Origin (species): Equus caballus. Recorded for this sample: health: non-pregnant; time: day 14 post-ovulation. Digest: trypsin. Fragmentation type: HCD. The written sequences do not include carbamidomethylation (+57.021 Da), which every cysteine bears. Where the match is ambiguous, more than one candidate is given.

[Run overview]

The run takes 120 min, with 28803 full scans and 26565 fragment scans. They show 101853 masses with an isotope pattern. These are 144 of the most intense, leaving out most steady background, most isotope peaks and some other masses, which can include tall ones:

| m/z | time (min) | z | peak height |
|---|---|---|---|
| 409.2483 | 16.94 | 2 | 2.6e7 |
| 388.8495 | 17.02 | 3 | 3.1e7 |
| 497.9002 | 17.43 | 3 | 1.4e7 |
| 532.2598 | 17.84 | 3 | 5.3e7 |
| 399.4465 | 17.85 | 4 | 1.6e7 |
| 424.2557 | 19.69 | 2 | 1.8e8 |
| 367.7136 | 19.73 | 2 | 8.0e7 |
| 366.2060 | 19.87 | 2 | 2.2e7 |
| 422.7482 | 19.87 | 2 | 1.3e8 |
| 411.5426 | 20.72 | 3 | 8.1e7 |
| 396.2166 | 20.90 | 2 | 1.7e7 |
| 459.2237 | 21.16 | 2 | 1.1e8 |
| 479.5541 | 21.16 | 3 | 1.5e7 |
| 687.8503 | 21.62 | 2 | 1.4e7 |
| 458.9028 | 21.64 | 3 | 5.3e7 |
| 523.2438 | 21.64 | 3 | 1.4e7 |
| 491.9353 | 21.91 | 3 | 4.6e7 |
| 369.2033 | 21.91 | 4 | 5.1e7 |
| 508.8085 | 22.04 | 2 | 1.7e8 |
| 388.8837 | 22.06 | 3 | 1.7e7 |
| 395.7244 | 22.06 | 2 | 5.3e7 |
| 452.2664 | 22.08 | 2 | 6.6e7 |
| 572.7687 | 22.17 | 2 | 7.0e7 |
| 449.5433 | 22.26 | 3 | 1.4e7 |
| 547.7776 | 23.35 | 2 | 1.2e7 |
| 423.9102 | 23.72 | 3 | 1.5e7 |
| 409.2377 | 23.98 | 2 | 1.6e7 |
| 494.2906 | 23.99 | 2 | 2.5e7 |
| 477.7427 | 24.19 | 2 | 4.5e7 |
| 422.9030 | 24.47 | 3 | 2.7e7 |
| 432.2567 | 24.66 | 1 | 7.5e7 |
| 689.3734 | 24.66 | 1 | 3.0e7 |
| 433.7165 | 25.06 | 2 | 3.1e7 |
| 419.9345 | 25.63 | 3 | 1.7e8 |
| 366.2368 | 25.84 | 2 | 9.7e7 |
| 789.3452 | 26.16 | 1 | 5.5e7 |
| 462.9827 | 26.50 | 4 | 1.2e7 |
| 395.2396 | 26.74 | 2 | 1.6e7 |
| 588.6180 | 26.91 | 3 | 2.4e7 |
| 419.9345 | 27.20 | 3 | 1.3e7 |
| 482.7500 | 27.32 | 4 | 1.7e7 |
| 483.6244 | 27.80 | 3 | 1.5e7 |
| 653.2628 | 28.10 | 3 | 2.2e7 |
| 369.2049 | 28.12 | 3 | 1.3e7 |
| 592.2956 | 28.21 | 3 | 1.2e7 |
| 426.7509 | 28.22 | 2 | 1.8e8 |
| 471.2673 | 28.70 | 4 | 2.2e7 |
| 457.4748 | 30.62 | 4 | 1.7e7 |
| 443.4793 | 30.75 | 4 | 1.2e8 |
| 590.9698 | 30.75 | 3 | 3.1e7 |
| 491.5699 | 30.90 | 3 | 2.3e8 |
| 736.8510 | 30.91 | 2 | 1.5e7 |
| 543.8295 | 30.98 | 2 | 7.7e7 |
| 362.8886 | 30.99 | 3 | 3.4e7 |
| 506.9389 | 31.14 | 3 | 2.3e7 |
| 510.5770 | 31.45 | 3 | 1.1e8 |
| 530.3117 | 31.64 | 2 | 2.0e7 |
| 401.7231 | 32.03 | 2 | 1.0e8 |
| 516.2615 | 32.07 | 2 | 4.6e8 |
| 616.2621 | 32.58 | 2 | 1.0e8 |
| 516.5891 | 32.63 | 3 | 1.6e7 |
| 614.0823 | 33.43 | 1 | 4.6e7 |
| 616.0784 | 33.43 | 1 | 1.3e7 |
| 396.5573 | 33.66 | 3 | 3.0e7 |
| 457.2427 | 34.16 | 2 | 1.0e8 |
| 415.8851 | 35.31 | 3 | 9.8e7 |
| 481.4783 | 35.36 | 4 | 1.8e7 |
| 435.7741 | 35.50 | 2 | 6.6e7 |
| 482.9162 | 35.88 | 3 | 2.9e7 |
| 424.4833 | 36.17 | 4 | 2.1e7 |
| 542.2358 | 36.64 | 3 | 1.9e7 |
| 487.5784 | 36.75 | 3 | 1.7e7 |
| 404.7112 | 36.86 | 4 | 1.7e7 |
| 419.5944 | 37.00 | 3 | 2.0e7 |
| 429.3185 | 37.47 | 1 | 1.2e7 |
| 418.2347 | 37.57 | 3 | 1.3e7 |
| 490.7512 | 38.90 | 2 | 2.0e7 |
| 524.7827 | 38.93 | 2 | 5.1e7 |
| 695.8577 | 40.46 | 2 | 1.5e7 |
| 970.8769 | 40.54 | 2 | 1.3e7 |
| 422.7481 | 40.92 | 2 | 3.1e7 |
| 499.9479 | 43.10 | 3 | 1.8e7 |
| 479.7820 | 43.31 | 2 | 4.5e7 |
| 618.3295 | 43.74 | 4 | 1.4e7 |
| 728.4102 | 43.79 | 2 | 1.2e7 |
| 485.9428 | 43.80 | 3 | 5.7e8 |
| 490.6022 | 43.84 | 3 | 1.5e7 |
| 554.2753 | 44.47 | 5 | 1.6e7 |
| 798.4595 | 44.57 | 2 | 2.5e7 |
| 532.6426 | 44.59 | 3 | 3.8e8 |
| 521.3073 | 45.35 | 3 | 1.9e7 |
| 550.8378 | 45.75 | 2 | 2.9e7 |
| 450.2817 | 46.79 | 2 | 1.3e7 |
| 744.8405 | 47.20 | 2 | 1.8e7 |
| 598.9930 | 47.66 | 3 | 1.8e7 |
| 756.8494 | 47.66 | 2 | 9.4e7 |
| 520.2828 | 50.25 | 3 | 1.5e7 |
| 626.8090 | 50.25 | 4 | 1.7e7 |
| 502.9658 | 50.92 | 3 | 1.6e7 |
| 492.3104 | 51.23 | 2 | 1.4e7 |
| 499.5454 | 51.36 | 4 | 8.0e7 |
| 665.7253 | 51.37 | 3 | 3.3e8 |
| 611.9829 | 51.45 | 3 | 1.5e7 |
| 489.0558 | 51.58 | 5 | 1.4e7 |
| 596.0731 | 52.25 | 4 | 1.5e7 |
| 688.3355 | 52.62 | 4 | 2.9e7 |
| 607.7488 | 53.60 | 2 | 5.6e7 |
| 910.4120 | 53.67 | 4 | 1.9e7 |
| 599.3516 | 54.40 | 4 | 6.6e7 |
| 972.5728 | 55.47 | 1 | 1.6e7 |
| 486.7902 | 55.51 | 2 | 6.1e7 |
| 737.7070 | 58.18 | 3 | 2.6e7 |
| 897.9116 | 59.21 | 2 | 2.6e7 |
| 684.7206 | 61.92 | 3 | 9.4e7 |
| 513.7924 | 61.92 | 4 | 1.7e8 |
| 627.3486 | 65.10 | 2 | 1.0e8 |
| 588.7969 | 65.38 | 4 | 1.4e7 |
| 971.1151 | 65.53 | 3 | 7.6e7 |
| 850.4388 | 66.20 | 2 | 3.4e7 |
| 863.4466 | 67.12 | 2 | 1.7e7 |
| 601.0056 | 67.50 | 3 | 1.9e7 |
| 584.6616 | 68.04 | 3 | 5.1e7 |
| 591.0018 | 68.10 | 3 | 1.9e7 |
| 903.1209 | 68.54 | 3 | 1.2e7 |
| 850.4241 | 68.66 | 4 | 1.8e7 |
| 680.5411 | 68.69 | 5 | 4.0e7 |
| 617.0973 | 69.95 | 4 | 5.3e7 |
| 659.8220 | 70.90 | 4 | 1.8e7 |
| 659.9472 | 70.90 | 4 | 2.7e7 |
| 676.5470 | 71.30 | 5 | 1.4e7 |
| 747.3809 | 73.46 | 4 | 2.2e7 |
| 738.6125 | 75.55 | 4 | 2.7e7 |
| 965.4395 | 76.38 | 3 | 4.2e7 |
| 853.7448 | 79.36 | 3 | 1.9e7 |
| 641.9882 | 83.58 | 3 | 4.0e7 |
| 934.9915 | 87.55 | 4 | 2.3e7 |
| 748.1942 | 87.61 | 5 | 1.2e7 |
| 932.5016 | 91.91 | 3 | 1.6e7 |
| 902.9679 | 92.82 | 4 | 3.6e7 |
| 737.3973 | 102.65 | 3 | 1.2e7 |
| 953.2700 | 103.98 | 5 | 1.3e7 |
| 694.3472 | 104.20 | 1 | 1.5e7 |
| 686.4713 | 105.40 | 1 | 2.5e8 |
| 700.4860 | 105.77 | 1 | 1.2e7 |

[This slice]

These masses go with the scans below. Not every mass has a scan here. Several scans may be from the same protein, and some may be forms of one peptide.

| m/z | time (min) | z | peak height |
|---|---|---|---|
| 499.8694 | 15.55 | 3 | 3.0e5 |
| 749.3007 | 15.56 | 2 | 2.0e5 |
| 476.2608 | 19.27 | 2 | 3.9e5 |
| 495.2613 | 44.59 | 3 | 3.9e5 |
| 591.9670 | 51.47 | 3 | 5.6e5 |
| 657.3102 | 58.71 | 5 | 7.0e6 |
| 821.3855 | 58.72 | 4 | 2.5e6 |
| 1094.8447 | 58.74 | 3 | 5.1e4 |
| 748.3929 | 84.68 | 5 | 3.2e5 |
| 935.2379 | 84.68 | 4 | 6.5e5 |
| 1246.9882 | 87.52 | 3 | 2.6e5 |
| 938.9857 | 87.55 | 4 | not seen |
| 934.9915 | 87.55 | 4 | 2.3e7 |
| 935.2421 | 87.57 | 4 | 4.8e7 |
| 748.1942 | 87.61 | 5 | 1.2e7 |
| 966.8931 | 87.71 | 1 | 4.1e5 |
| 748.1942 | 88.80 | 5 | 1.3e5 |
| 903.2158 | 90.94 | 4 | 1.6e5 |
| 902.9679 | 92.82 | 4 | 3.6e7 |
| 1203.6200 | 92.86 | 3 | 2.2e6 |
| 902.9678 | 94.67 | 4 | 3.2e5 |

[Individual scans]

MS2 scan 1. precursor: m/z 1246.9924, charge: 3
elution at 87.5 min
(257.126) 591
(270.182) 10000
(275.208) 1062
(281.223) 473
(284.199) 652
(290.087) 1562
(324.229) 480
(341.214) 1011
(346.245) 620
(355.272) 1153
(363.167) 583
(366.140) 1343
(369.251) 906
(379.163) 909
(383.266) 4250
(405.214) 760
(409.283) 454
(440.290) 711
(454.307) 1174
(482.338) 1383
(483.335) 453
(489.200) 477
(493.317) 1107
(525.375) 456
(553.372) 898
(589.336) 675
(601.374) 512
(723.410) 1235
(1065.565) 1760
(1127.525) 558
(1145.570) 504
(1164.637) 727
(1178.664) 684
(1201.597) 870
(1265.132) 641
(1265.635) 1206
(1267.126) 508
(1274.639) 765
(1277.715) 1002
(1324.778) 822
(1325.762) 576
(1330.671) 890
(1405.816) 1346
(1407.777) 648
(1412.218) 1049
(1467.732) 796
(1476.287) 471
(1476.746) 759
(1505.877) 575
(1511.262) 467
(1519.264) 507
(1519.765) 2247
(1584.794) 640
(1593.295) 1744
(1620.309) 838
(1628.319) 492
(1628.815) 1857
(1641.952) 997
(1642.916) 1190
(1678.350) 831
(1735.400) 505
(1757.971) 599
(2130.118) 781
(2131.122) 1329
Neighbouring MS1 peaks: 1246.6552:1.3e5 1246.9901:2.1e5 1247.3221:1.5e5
Assigned peaks: y(2) +KK 275.208, y(3) +A 346.245, y(4) +F 493.317, y(6) +TE 723.410, y(9) +NEV 1065.565, y(10) +V 1164.637, y(11) +L 1277.715, y(12) +K 1405.816, y(14) +HV 1641.952, y(18) 2130.118, y(19) 2+ +C 1145.570, y(22) 2+ +LQQ[Deamidated] 1330.671, y(23) 2+ +Y 1412.218, y(25) 2+ +SQ 1519.765, y(26) 2+ +F 1593.295, y(27) 2+ +A 1628.815, y(28) 2+ +V 1678.350, b(3) +GLV 270.182, b(4) +L 383.266, b(5) +V 482.338, b(6) +A 553.372, y(20)-NH3 2+ 1201.597, y(21)-H2O 2+ 1265.132, y(21)-NH3 2+ 1265.635, y(24)-NH3 2+ 1467.732, y(25)-NH3 2+ 1511.262, y(26)-NH3 2+ 1584.794, y(27)-NH3 2+ 1620.309, a(4) 355.272, internal LVA 284.199, internal FSQ 363.167, internal SQY 379.163, internal QYL 405.214, internal PFED 489.200, y(18) M+1 2131.122
Likeliest peptide: GLVLVAFSQYLQQ[Deamidated]CPFEDHVKLVNEVTEFAKK as its M+1 isotope
Confidence: 0.45
Close rivals: GLVLVAFSQYLQ[Deamidated]QCPFEDHVKLVNEVTEFAKK as its M+1 isotope, probability 0.40

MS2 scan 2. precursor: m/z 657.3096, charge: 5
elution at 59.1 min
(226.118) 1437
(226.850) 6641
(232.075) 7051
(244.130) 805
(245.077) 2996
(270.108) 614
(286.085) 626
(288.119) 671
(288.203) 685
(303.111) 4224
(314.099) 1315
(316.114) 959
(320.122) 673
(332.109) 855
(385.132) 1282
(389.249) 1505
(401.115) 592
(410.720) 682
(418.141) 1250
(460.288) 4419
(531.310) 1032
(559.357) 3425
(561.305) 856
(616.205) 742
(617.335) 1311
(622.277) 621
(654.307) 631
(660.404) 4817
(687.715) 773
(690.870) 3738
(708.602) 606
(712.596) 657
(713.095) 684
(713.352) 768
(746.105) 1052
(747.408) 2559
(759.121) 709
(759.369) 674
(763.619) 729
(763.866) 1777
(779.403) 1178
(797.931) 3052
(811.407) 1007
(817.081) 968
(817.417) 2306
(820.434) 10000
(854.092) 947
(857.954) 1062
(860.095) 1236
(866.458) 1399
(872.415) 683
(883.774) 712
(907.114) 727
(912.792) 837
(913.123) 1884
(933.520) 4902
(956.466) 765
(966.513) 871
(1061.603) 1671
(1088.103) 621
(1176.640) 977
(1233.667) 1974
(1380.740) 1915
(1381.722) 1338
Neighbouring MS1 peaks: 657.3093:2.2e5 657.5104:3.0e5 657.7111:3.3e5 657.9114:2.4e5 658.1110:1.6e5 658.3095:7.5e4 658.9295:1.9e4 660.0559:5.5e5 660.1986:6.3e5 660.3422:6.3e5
Assigned peaks: y(2) +LR 288.203, y(3) +T 389.249, y(4) +A 460.288, y(5) +V 559.357, y(6) +T 660.404, y(7) +C 820.434, y(7) 2+ 410.720, y(8) +L 933.520, y(9) +K 1061.603, y(9) 2+ 531.310, y(10) +D 1176.640, y(11) +G 1233.667, y(11) 2+ 617.335, y(12) +F 1380.740, y(12) 2+ 690.870, y(13) 2+ +L 747.408, y(14) 2+ +T 797.931, y(15) 2+ +H 866.458, y(17) 2+ +SL 966.513, y(21) 3+ 817.081, y(22) 3+ +E 860.095, y(23) 3+ +A 883.774, y(24) 3+ +S 912.792, b(2) +CA 232.075, b(3) +A 303.111, b(4) +D 418.141, y(15)-NH3 2+ 857.954, b(6)-H2O 616.205, internal DK 244.130, internal DE 245.077, internal ESA-H2O 270.108, internal ESA 288.119, internal DES-H2O 314.099, internal ADE 316.114, internal FGD 320.122, internal DES 332.109, y(21) 3+ M+1 817.417, y(24) 3+ M+1 913.123
Likeliest peptide: CAADESAENCDKSLHTLFGDKLCTVATLR
Confidence: 0.99

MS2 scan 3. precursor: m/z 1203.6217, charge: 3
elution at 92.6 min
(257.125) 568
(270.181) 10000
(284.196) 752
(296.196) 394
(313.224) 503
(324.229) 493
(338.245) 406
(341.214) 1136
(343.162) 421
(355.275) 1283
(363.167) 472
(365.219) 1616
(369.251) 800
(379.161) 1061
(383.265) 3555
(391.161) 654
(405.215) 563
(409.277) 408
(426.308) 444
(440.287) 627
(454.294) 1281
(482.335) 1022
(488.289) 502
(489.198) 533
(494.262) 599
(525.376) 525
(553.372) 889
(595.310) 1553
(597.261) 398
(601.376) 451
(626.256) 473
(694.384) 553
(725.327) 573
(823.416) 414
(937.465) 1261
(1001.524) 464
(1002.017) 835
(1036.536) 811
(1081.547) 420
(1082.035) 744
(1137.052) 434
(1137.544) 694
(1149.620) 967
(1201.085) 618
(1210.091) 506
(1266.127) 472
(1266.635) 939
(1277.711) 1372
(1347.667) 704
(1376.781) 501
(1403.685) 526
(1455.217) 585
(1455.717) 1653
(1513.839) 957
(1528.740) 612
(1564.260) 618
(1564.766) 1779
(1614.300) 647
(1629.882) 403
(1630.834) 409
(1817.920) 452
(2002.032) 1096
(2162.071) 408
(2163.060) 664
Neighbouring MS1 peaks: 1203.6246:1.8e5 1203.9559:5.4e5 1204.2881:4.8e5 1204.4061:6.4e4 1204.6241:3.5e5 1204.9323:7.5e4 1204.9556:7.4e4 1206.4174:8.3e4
Assigned peaks: y(3) +FAK 365.219, y(4) +E 494.262, y(5) +T 595.310, y(6) +V 694.384, y(7) +E 823.416, y(8) +N 937.465, y(9) +V 1036.536, y(10) +L 1149.620, y(11) +K 1277.711, y(12) +V 1376.781, y(13) +H 1513.839, y(17) 2002.032, y(17) 2+ 1001.524, y(18) +C 2162.071, y(18) 2+ 1081.547, y(21) 2+ +LQQ 1266.127, y(22) 2+ +Y 1347.667, y(24) 2+ +SQ 1455.217, y(25) 2+ +F 1528.740, y(26) 2+ +A 1564.260, b(3) +GLV 270.181, b(4) +L 383.265, b(5) +V 482.335, b(6) +A 553.372, y(19)-NH3 2+ 1137.052, y(20)-NH3 2+ 1201.085, b(28)-NH3 2+ 1614.300, a(6) 525.376, internal QQ 257.125, internal LVA 284.196, internal VNE 343.162, internal FSQ 363.167, internal SQY 379.161, internal QYL 405.215, internal PFED 489.198, internal PFEDH 626.256, internal PFEDHV 725.327, y(17) 2+ M+1 1002.017, y(19)-NH3 2+ M+1 1137.544, y(21) 2+ M+1 1266.635, y(24) 2+ M+1 1455.717, y(26) 2+ M+1 1564.766, y(18) M+1 2163.060
Likeliest peptide: GLVLVAFSQYLQQCPFEDHVKLVNEVTEFAK
Confidence: 0.99

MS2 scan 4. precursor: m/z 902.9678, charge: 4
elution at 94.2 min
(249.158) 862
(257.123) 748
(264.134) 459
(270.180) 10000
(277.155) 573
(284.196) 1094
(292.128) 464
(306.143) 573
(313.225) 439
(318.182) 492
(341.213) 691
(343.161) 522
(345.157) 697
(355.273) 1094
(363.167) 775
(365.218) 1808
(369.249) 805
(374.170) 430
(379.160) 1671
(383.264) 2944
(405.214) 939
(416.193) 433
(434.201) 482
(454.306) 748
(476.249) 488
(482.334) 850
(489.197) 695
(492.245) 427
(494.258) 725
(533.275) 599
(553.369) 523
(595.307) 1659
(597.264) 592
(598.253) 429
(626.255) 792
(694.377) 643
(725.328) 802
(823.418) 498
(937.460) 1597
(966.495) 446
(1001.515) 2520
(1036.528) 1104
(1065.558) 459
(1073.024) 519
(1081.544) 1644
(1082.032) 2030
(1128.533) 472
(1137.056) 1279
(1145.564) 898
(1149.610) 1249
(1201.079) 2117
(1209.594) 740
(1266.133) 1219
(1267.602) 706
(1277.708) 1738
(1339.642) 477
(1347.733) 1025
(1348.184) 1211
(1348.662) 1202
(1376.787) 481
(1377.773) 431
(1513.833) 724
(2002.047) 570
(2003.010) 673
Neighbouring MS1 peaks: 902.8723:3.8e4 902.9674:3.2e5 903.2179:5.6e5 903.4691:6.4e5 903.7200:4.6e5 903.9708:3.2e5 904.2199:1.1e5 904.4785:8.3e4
Same neutral mass as scan 3, at another charge, but 2 min later. Shared peaks include scan 3's y(8), y(9), y(10), y(11), y(12), y(13), y(17) 2+ and y(21) 2+.
Assigned peaks: y(3) +FAK 365.218, y(4) +E 494.258, y(5) +T 595.307, y(6) +V 694.377, y(7) +E 823.418, y(8) +N 937.460, y(9) +V 1036.528, y(10) +L 1149.610, y(11) +K 1277.708, y(12) +V 1376.787, y(13) +H 1513.833, y(17) 2+ 1001.515, y(19) 2+ +QC 1145.564, y(20) 2+ +Q 1209.594, y(21) 2+ +L 1266.133, b(3) +GLV 270.180, b(4) +L 383.264, b(5) +V 482.334, b(6) +A 553.369, y(4)-H2O 476.249, y(18)-NH3 2+ 1073.024, y(19)-NH3 2+ 1137.056, y(20)-NH3 2+ 1201.079, internal YL-CO 249.158, internal QQ 257.123, internal QY-CO 264.134, internal YL 277.155, internal LVA 284.196, internal QY 292.128, internal AFS 306.143, internal VAF 318.182, internal VNE 343.161, internal FSQ-H2O 345.157, internal FSQ 363.167, internal PFE 374.170, internal SQY 379.160, internal QYL 405.214, internal AFSQ 434.201, internal PFED 489.197, internal SQYL 492.245, internal PFEDH 626.255, internal PFEDHV 725.328
Likeliest peptide: GLVLVAFSQYLQQCPFEDHVKLVNEVTEFAK
Confidence: 0.99

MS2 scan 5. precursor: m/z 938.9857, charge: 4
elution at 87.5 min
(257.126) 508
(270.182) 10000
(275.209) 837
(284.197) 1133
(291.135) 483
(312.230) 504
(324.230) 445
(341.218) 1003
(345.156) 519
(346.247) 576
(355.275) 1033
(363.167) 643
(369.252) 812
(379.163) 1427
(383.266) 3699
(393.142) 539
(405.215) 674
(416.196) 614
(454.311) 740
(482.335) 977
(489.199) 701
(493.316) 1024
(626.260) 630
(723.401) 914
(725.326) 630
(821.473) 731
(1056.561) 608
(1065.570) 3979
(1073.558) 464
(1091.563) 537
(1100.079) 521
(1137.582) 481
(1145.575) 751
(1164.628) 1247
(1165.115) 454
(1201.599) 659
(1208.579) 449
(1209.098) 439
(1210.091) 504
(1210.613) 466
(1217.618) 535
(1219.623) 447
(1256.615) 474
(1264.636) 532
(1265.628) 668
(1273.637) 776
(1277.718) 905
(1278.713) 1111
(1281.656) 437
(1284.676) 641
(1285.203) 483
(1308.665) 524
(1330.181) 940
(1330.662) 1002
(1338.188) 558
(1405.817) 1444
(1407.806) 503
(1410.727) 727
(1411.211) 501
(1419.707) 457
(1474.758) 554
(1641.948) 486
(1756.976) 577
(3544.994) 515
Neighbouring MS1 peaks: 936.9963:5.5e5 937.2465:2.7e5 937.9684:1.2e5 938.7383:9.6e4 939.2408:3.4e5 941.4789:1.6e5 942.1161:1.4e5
Compared with scan 3, the neutral mass is about 144.07 Da heavier. Recurring here: scan 3's b(3), b(4) and b(5). Shifted by that mass, divided by the ion's charge: that scan's y(17) 2+ to 1073.558 (y(18) 2+ here), y(21) 2+ to 1338.188 (y(22) 2+ here), y(22) 2+ to 1419.707 (y(23) 2+ here).
Assigned peaks: y(2) +KK 275.209, y(3) +A 346.247, y(4) +F 493.316, y(6) +TE 723.401, y(9) +NEV 1065.570, y(10) +V 1164.628, y(11) +L 1277.718, y(12) +K 1405.817, y(14) +HV 1641.948, y(14) 2+ 821.473, y(15) +D 1756.976, y(18) 2+ +P[Oxidation]FE 1073.558, y(20) 2+ +QC 1217.618, y(21) 2+ +Q 1281.656, y(22) 2+ +L 1338.188, y(23) 2+ +Y 1419.707, b(3) +GLV 270.182, b(4) +L 383.266, b(5) +V 482.335, y(20)-NH3 2+ 1209.098, y(23)-H2O 2+ 1410.727, y(23)-NH3 2+ 1411.211, y(24)-H2O 2+ 1474.758, a(4) 355.275, internal QQ 257.126, internal LVA 284.197, internal VLV 312.230, internal FSQ-H2O 345.156, internal FSQ 363.167, internal SQY 379.163, internal QYL 405.215, y(11) M+1 1278.713
Likeliest peptide: GLVLVAFSQYLQQCP[Oxidation]FEDHVKLVNEVTEFAKK
Confidence: 0.70

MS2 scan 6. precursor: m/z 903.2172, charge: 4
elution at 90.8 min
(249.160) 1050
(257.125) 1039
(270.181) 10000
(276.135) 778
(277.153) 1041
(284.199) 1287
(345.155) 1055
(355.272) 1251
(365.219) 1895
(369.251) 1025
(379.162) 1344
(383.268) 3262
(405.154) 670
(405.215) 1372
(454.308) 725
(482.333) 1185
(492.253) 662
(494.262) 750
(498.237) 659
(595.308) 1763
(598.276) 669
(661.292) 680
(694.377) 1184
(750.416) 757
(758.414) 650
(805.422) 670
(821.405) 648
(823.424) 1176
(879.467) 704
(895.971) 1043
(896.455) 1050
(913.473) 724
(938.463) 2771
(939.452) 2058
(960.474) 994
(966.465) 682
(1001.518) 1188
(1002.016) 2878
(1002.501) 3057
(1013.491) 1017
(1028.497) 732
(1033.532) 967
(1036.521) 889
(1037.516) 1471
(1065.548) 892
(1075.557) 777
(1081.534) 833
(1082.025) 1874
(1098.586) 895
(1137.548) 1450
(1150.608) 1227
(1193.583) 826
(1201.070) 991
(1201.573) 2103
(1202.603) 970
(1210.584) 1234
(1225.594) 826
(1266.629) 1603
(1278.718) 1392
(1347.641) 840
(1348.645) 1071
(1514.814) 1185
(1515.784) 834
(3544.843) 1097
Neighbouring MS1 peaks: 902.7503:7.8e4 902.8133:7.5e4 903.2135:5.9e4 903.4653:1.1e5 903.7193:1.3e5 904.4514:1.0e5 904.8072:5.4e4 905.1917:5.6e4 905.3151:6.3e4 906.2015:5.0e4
Compared with scan 3, this peptide measures about 1.00 Da heavier. Shared peaks include that scan's b(3), b(4), b(5), y(3), y(4), y(5), y(6) and y(7). Shifted by that mass: that scan's y(8) to 938.463, y(9) to 1037.516, y(10) to 1150.608, y(11) to 1278.718, y(13) to 1514.814.
Assigned peaks: y(3) +FAK 365.219, y(4) +E 494.262, y(5) +T 595.308, y(6) +V 694.377, y(7) +E 823.424, y(8) +N[Deamidated] 938.463, y(9) +V 1037.516, y(10) +L 1150.608, y(11) +K 1278.718, y(13) +HV 1514.814, y(17) 2+ 1002.016, y(18) 2+ +C 1082.025, y(21) 2+ +LQQ 1266.629, b(3) +GLV 270.181, b(4) +L 383.268, b(5) +V 482.333, y(7)-H2O 805.422, y(19)-NH3 2+ 1137.548, y(20)-H2O 2+ 1201.070, y(20)-NH3 2+ 1201.573, a(4) 355.272, internal YL-CO 249.160, internal QQ 257.125, internal YL 277.153, internal LVA 284.199, internal SQY 379.162, internal QYL 405.215
Likeliest peptide: GLVLVAFSQYLQQCPFEDHVKLVN[Deamidated]EVTEFAK
Confidence: 0.98

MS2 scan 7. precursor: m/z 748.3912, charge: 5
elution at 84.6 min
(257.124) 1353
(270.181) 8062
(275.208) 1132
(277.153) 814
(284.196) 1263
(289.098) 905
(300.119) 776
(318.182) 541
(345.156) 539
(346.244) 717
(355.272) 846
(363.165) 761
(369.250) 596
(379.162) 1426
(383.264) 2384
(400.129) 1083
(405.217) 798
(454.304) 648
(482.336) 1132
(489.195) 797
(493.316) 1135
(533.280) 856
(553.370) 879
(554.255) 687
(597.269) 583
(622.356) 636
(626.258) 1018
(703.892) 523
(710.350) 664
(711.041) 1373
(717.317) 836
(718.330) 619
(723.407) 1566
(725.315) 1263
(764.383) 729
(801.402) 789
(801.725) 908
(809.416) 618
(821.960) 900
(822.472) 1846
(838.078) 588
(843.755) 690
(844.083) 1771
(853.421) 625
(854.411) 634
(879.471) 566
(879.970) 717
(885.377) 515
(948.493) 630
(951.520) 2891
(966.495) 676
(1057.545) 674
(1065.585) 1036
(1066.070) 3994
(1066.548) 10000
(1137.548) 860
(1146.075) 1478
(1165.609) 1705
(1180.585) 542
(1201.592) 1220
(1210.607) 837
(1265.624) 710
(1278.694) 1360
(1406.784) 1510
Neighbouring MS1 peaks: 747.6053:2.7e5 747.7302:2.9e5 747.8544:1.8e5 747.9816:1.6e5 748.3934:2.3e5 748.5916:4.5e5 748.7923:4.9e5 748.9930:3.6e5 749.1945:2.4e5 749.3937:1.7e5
Relative to scan 6, this peptide measures about 128.08 Da heavier. Shared peaks include that scan's b(3), b(4) and b(5). Moved by the same mass: that scan's y(4) to 622.356 (y(5) here), y(6) to 822.472 (y(7) here), y(7) to 951.520 (y(8) here), y(8) to 1066.548 (y(9) here), y(9) to 1165.609 (y(10) here).
Assigned peaks: y(2) +KK 275.208, y(3) +A 346.244, y(4) +F 493.316, y(5) +E 622.356, y(6) +T 723.407, y(7) +V 822.472, y(8) +E 951.520, y(9) +N[Deamidated] 1066.548, y(10) +V 1165.609, y(11) +L 1278.694, y(12) +K 1406.784, y(12) 2+ 703.892, y(14) 2+ +HV 821.960, y(15) 2+ +D 879.471, y(18) 2+ +PFE 1066.070, y(18) 3+ 711.041, y(19) 2+ +C 1146.075, y(19) 3+ 764.383, b(3) +GLV 270.181, b(4) +L 383.264, b(5) +V 482.336, b(6) +A 553.370, y(18)-NH3 2+ 1057.545, y(19)-NH3 2+ 1137.548, y(20)-NH3 2+ 1201.592, y(21)-NH3 2+ 1265.624, a(4) 355.272, internal QQ 257.124, internal YL 277.153, internal LVA 284.196, internal QC 289.098, internal VAF 318.182, internal FSQ-H2O 345.156, internal FSQ 363.165, internal SQY 379.162, internal PFED 489.195, internal PFEDH 626.258, y(15) 2+ M+1 879.970
Likeliest peptide: GLVLVAFSQYLQQCPFEDHVKLVN[Deamidated]EVTEFAKK
Confidence: 0.99

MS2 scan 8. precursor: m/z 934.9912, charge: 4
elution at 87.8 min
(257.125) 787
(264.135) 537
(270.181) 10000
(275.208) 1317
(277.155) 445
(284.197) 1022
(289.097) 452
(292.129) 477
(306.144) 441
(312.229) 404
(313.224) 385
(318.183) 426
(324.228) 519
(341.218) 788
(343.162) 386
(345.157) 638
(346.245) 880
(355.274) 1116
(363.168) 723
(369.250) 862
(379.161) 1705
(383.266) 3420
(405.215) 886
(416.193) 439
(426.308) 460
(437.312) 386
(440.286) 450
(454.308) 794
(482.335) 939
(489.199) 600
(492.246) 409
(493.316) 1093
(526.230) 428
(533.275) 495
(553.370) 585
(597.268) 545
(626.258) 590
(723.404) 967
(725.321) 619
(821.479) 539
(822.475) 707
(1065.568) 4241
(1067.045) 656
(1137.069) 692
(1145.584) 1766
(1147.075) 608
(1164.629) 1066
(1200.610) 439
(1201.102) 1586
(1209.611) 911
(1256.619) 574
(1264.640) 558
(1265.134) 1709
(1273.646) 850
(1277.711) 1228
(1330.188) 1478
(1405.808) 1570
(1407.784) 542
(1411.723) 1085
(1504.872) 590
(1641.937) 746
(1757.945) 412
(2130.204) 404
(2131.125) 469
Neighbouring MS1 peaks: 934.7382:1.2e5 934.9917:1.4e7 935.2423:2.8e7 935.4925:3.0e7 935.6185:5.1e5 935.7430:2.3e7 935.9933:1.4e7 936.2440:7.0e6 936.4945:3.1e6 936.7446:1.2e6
Against scan 7, the neutral mass is about 0.98 Da lighter. Shared peaks include scan 7's b(4), b(5), b(6), y(2), y(3), y(4), y(6) and y(7). Moved by the same mass, divided by the ion's charge: that scan's y(9) to 1065.568, y(10) to 1164.629, y(11) to 1277.711, y(12) to 1405.808, y(14) 2+ to 821.479.
Assigned peaks: y(2) +KK 275.208, y(3) +A 346.245, y(4) +F 493.316, y(6) +TE 723.404, y(7) +V 822.475, y(9) +NE 1065.568, y(10) +V 1164.629, y(11) +L 1277.711, y(12) +K 1405.808, y(13) +V 1504.872, y(14) +H 1641.937, y(14) 2+ 821.479, y(19) 2+ 1145.584, y(20) 2+ +Q 1209.611, y(21) 2+ +Q 1273.646, y(22) 2+ +L 1330.188, y(23) 2+ +Y 1411.723, b(3) +GLV 270.181, b(4) +L 383.266, b(5) +V 482.335, b(6) +A 553.370, y(19)-NH3 2+ 1137.069, y(20)-H2O 2+ 1200.610, y(20)-NH3 2+ 1201.102, y(21)-H2O 2+ 1264.640, y(21)-NH3 2+ 1265.134, a(4) 355.274, internal QQ 257.125, internal QY-CO 264.135, internal YL 277.155, internal LVA 284.197, internal QC 289.097, internal QY 292.129, internal AFS 306.144, internal VLV 312.229, internal VAF 318.183, internal VNE 343.162, internal FSQ-H2O 345.157, internal FSQ 363.168, internal SQY 379.161, internal QYL 405.215, internal PFED 489.199, internal SQYL 492.246, internal FSQY 526.230, internal QYLQ 533.275, internal PFEDH 626.258
Likeliest peptide: GLVLVAFSQYLQQCPFEDHVKLVNEVTEFAKK
Confidence: 0.99

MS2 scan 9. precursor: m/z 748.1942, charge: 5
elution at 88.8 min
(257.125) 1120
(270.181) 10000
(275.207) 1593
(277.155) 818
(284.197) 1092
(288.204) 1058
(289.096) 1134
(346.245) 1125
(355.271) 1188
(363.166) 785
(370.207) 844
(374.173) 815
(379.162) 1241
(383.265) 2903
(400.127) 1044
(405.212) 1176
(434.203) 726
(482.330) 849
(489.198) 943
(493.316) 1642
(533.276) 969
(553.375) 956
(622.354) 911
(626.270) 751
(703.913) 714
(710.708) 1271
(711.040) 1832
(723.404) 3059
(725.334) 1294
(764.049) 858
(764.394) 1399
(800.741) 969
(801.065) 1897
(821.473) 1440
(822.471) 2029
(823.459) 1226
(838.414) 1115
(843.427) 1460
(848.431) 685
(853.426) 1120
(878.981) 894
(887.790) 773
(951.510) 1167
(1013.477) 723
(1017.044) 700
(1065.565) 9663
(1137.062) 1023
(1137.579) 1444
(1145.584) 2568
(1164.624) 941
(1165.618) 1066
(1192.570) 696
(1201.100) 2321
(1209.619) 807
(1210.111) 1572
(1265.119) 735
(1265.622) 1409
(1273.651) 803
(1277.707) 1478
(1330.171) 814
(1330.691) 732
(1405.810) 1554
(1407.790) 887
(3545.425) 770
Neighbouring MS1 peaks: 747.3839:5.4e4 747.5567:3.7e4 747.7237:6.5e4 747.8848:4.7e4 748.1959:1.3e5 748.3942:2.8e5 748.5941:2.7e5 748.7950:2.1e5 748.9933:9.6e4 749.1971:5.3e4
The same neutral mass as scan 8, at another charge. The peaks in common include scan 8's y(10), y(11), y(12), y(14) 2+, y(19) 2+, y(20) 2+, y(21) 2+ and y(22) 2+.
Assigned peaks: y(2) +KK 275.207, y(3) +A 346.245, y(4) +F 493.316, y(5) +E 622.354, y(6) +T 723.404, y(7) +V 822.471, y(8) +E 951.510, y(9) +N 1065.565, y(9) 2+ 533.276, y(10) +V 1164.624, y(11) +L 1277.707, y(12) +K 1405.810, y(14) 2+ +HV 821.473, y(15) 2+ +D 878.981, y(17) 2+ +FE 1017.044, y(18) 3+ +P 710.708, y(19) 2+ +C 1145.584, y(19) 3+ 764.049, y(20) 2+ +Q 1209.619, y(21) 2+ +Q 1273.651, y(22) 2+ +L 1330.171, b(3) +GLV 270.181, b(4) +L 383.265, b(5) +V 482.330, b(6) +A 553.375, y(19)-NH3 2+ 1137.062, y(20)-NH3 2+ 1201.100, y(21)-NH3 2+ 1265.119, a(4) 355.271, internal QQ 257.125, internal YL 277.155, internal LVA 284.197, internal QC 289.096, internal FSQ 363.166, internal LQQ 370.207, internal PFE 374.173, internal SQY 379.162, internal QYL 405.212, internal AFSQ 434.203, internal PFED 489.198, y(18) 3+ M+1 711.040, y(10) M+1 1165.618, y(20) 2+ M+1 1210.111, y(21)-NH3 2+ M+1 1265.622
Likeliest peptide: GLVLVAFSQYLQQCPFEDHVKLVNEVTEFAKK
Confidence: 0.99

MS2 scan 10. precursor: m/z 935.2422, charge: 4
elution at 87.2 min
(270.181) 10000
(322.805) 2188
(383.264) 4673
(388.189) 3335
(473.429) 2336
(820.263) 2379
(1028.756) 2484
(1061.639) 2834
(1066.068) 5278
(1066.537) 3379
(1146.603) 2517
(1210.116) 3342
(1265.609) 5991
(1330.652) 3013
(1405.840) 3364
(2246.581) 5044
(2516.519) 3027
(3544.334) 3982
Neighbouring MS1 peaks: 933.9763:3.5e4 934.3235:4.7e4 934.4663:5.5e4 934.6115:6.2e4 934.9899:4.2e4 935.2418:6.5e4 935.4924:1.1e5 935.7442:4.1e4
Same neutral mass as scan 7, in a different charge state, but 3 min later. Recurring here: scan 7's b(3), b(4), y(9) and y(18) 2+.
Assigned peaks: y(9) 1066.537, y(18) 2+ 1066.068, y(20) 2+ +QC 1210.116, y(22) 2+ +LQ 1330.652, b(3) +GLV 270.181, b(4) +L 383.264, y(21)-NH3 2+ 1265.609
Likeliest peptide: GLVLVAFSQYLQQCPFEDHVKLVN[Deamidated]EVTEFAKK
Confidence: 0.50

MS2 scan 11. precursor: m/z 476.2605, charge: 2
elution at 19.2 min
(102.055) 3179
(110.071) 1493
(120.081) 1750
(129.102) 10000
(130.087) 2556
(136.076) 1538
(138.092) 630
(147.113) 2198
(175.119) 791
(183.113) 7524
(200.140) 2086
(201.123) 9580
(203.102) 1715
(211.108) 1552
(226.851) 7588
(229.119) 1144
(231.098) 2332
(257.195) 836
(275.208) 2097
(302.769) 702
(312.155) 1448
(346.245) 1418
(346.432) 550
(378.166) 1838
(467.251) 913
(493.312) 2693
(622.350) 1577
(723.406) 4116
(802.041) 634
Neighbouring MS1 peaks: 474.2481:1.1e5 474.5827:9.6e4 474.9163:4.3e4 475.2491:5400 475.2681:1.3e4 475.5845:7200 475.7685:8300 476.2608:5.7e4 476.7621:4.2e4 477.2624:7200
Against scan 9, this peptide measures about 2785.43 Da lighter. The peaks in common include scan 9's y(2), y(3), y(4), y(5) and y(6).
Assigned peaks: y(1) +K 147.113, y(2) +K 275.208, y(3) +A 346.245, y(4) +F 493.312, y(5) +E 622.350, y(6) +T 723.406, b(2) +EV 229.119, y(1)-H2O 129.102, y(1)-NH3 130.087, y(2)-H2O 257.195, b(2)-H2O 211.108, b(3)-H2O 312.155, a(1) 102.055, a(2) 201.123, precursor-H2O 2+ 467.251, internal AK 200.140, internal TE-CO 203.102, internal TE 231.098, internal TEF 378.166, Imm-F 120.081
Likeliest peptide: EVTEFAKK
Confidence: 0.99

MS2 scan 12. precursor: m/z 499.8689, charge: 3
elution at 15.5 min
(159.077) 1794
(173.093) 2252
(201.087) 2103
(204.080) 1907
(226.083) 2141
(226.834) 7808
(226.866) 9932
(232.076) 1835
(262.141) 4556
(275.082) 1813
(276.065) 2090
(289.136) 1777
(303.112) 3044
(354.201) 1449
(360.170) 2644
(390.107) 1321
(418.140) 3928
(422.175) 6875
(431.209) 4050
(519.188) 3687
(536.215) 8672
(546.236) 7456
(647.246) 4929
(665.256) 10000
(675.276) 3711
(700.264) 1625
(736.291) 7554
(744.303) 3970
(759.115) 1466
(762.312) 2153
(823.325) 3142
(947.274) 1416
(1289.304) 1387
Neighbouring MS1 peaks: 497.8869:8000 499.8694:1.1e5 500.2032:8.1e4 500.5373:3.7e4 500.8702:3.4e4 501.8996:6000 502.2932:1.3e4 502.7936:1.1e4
Assigned peaks: y(2) +DK 262.141, y(3) +C 422.175, y(4) +N 536.215, y(5) +E 665.256, y(6) +A 736.291, y(7) +S 823.325, b(2) +KC 289.136, b(3) +A 360.170, b(4) +A 431.209, b(5) +D 546.236, b(6) +E 675.276, b(7) +S 762.312, y(4)-NH3 519.188, y(5)-H2O 647.246, b(7)-H2O 744.303, internal SA 159.077, internal AE-CO 173.093, internal AE 201.087, internal CA-CO 204.080, internal CA 232.076, internal NC 275.082, internal CD 276.065, internal CAA 303.112, internal NCD 390.107, internal CAAD 418.140
Likeliest peptide: KCAADESAENCDK
Confidence: 0.99

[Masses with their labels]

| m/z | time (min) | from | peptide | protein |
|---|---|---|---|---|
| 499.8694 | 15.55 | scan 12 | KCAADESAENCDK | ALB |
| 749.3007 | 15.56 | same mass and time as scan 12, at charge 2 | KCAADESAENCDK | ALB |
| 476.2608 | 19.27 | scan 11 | EVTEFAKK | ALB |
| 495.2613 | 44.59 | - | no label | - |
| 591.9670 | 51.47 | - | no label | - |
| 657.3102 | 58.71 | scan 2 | CAADESAENCDKSLHTLFGDKLCTVATLR | ALB |
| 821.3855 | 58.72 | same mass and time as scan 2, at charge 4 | CAADESAENCDKSLHTLFGDKLCTVATLR | ALB |
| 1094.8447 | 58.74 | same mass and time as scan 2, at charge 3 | CAADESAENCDKSLHTLFGDKLCTVATLR | ALB |
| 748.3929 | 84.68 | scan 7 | GLVLVAFSQYLQQCPFEDHVKLVN[Deamidated]EVTEFAKK | ALB |
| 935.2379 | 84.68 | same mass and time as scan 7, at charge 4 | GLVLVAFSQYLQQCPFEDHVKLVN[Deamidated]EVTEFAKK | ALB |
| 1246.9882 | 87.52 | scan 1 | GLVLVAFSQYLQQ[Deamidated]CPFEDHVKLVNEVTEFAKK as its M+1 isotope (uncertain) | ALB |
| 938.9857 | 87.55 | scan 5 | GLVLVAFSQYLQQCP[Oxidation]FEDHVKLVNEVTEFAKK (uncertain) | ALB, if the peptide is right |
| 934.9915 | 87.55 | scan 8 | GLVLVAFSQYLQQCPFEDHVKLVNEVTEFAKK | ALB |
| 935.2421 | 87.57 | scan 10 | GLVLVAFSQYLQQCPFEDHVKLVN[Deamidated]EVTEFAKK (uncertain) | ALB, if the peptide is right |
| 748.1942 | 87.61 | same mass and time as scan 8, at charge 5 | GLVLVAFSQYLQQCPFEDHVKLVNEVTEFAKK | ALB |
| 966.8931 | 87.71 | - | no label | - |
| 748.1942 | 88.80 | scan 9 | GLVLVAFSQYLQQCPFEDHVKLVNEVTEFAKK | ALB |
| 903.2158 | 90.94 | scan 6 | GLVLVAFSQYLQQCPFEDHVKLVN[Deamidated]EVTEFAK | ALB |
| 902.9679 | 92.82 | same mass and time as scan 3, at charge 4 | GLVLVAFSQYLQQCPFEDHVKLVNEVTEFAK | ALB |
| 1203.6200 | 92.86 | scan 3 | GLVLVAFSQYLQQCPFEDHVKLVNEVTEFAK | ALB |
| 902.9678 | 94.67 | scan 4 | GLVLVAFSQYLQQCPFEDHVKLVNEVTEFAK | ALB |

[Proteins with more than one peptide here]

- Scans 1, 2, 3, 4, 6, 7, 8, 9, 11 and 12: 5 peptides of Albumin (ALB, P35747). These scans cover residues 45-105 of its 607 residues. Scans 5 and 10 may belong here too.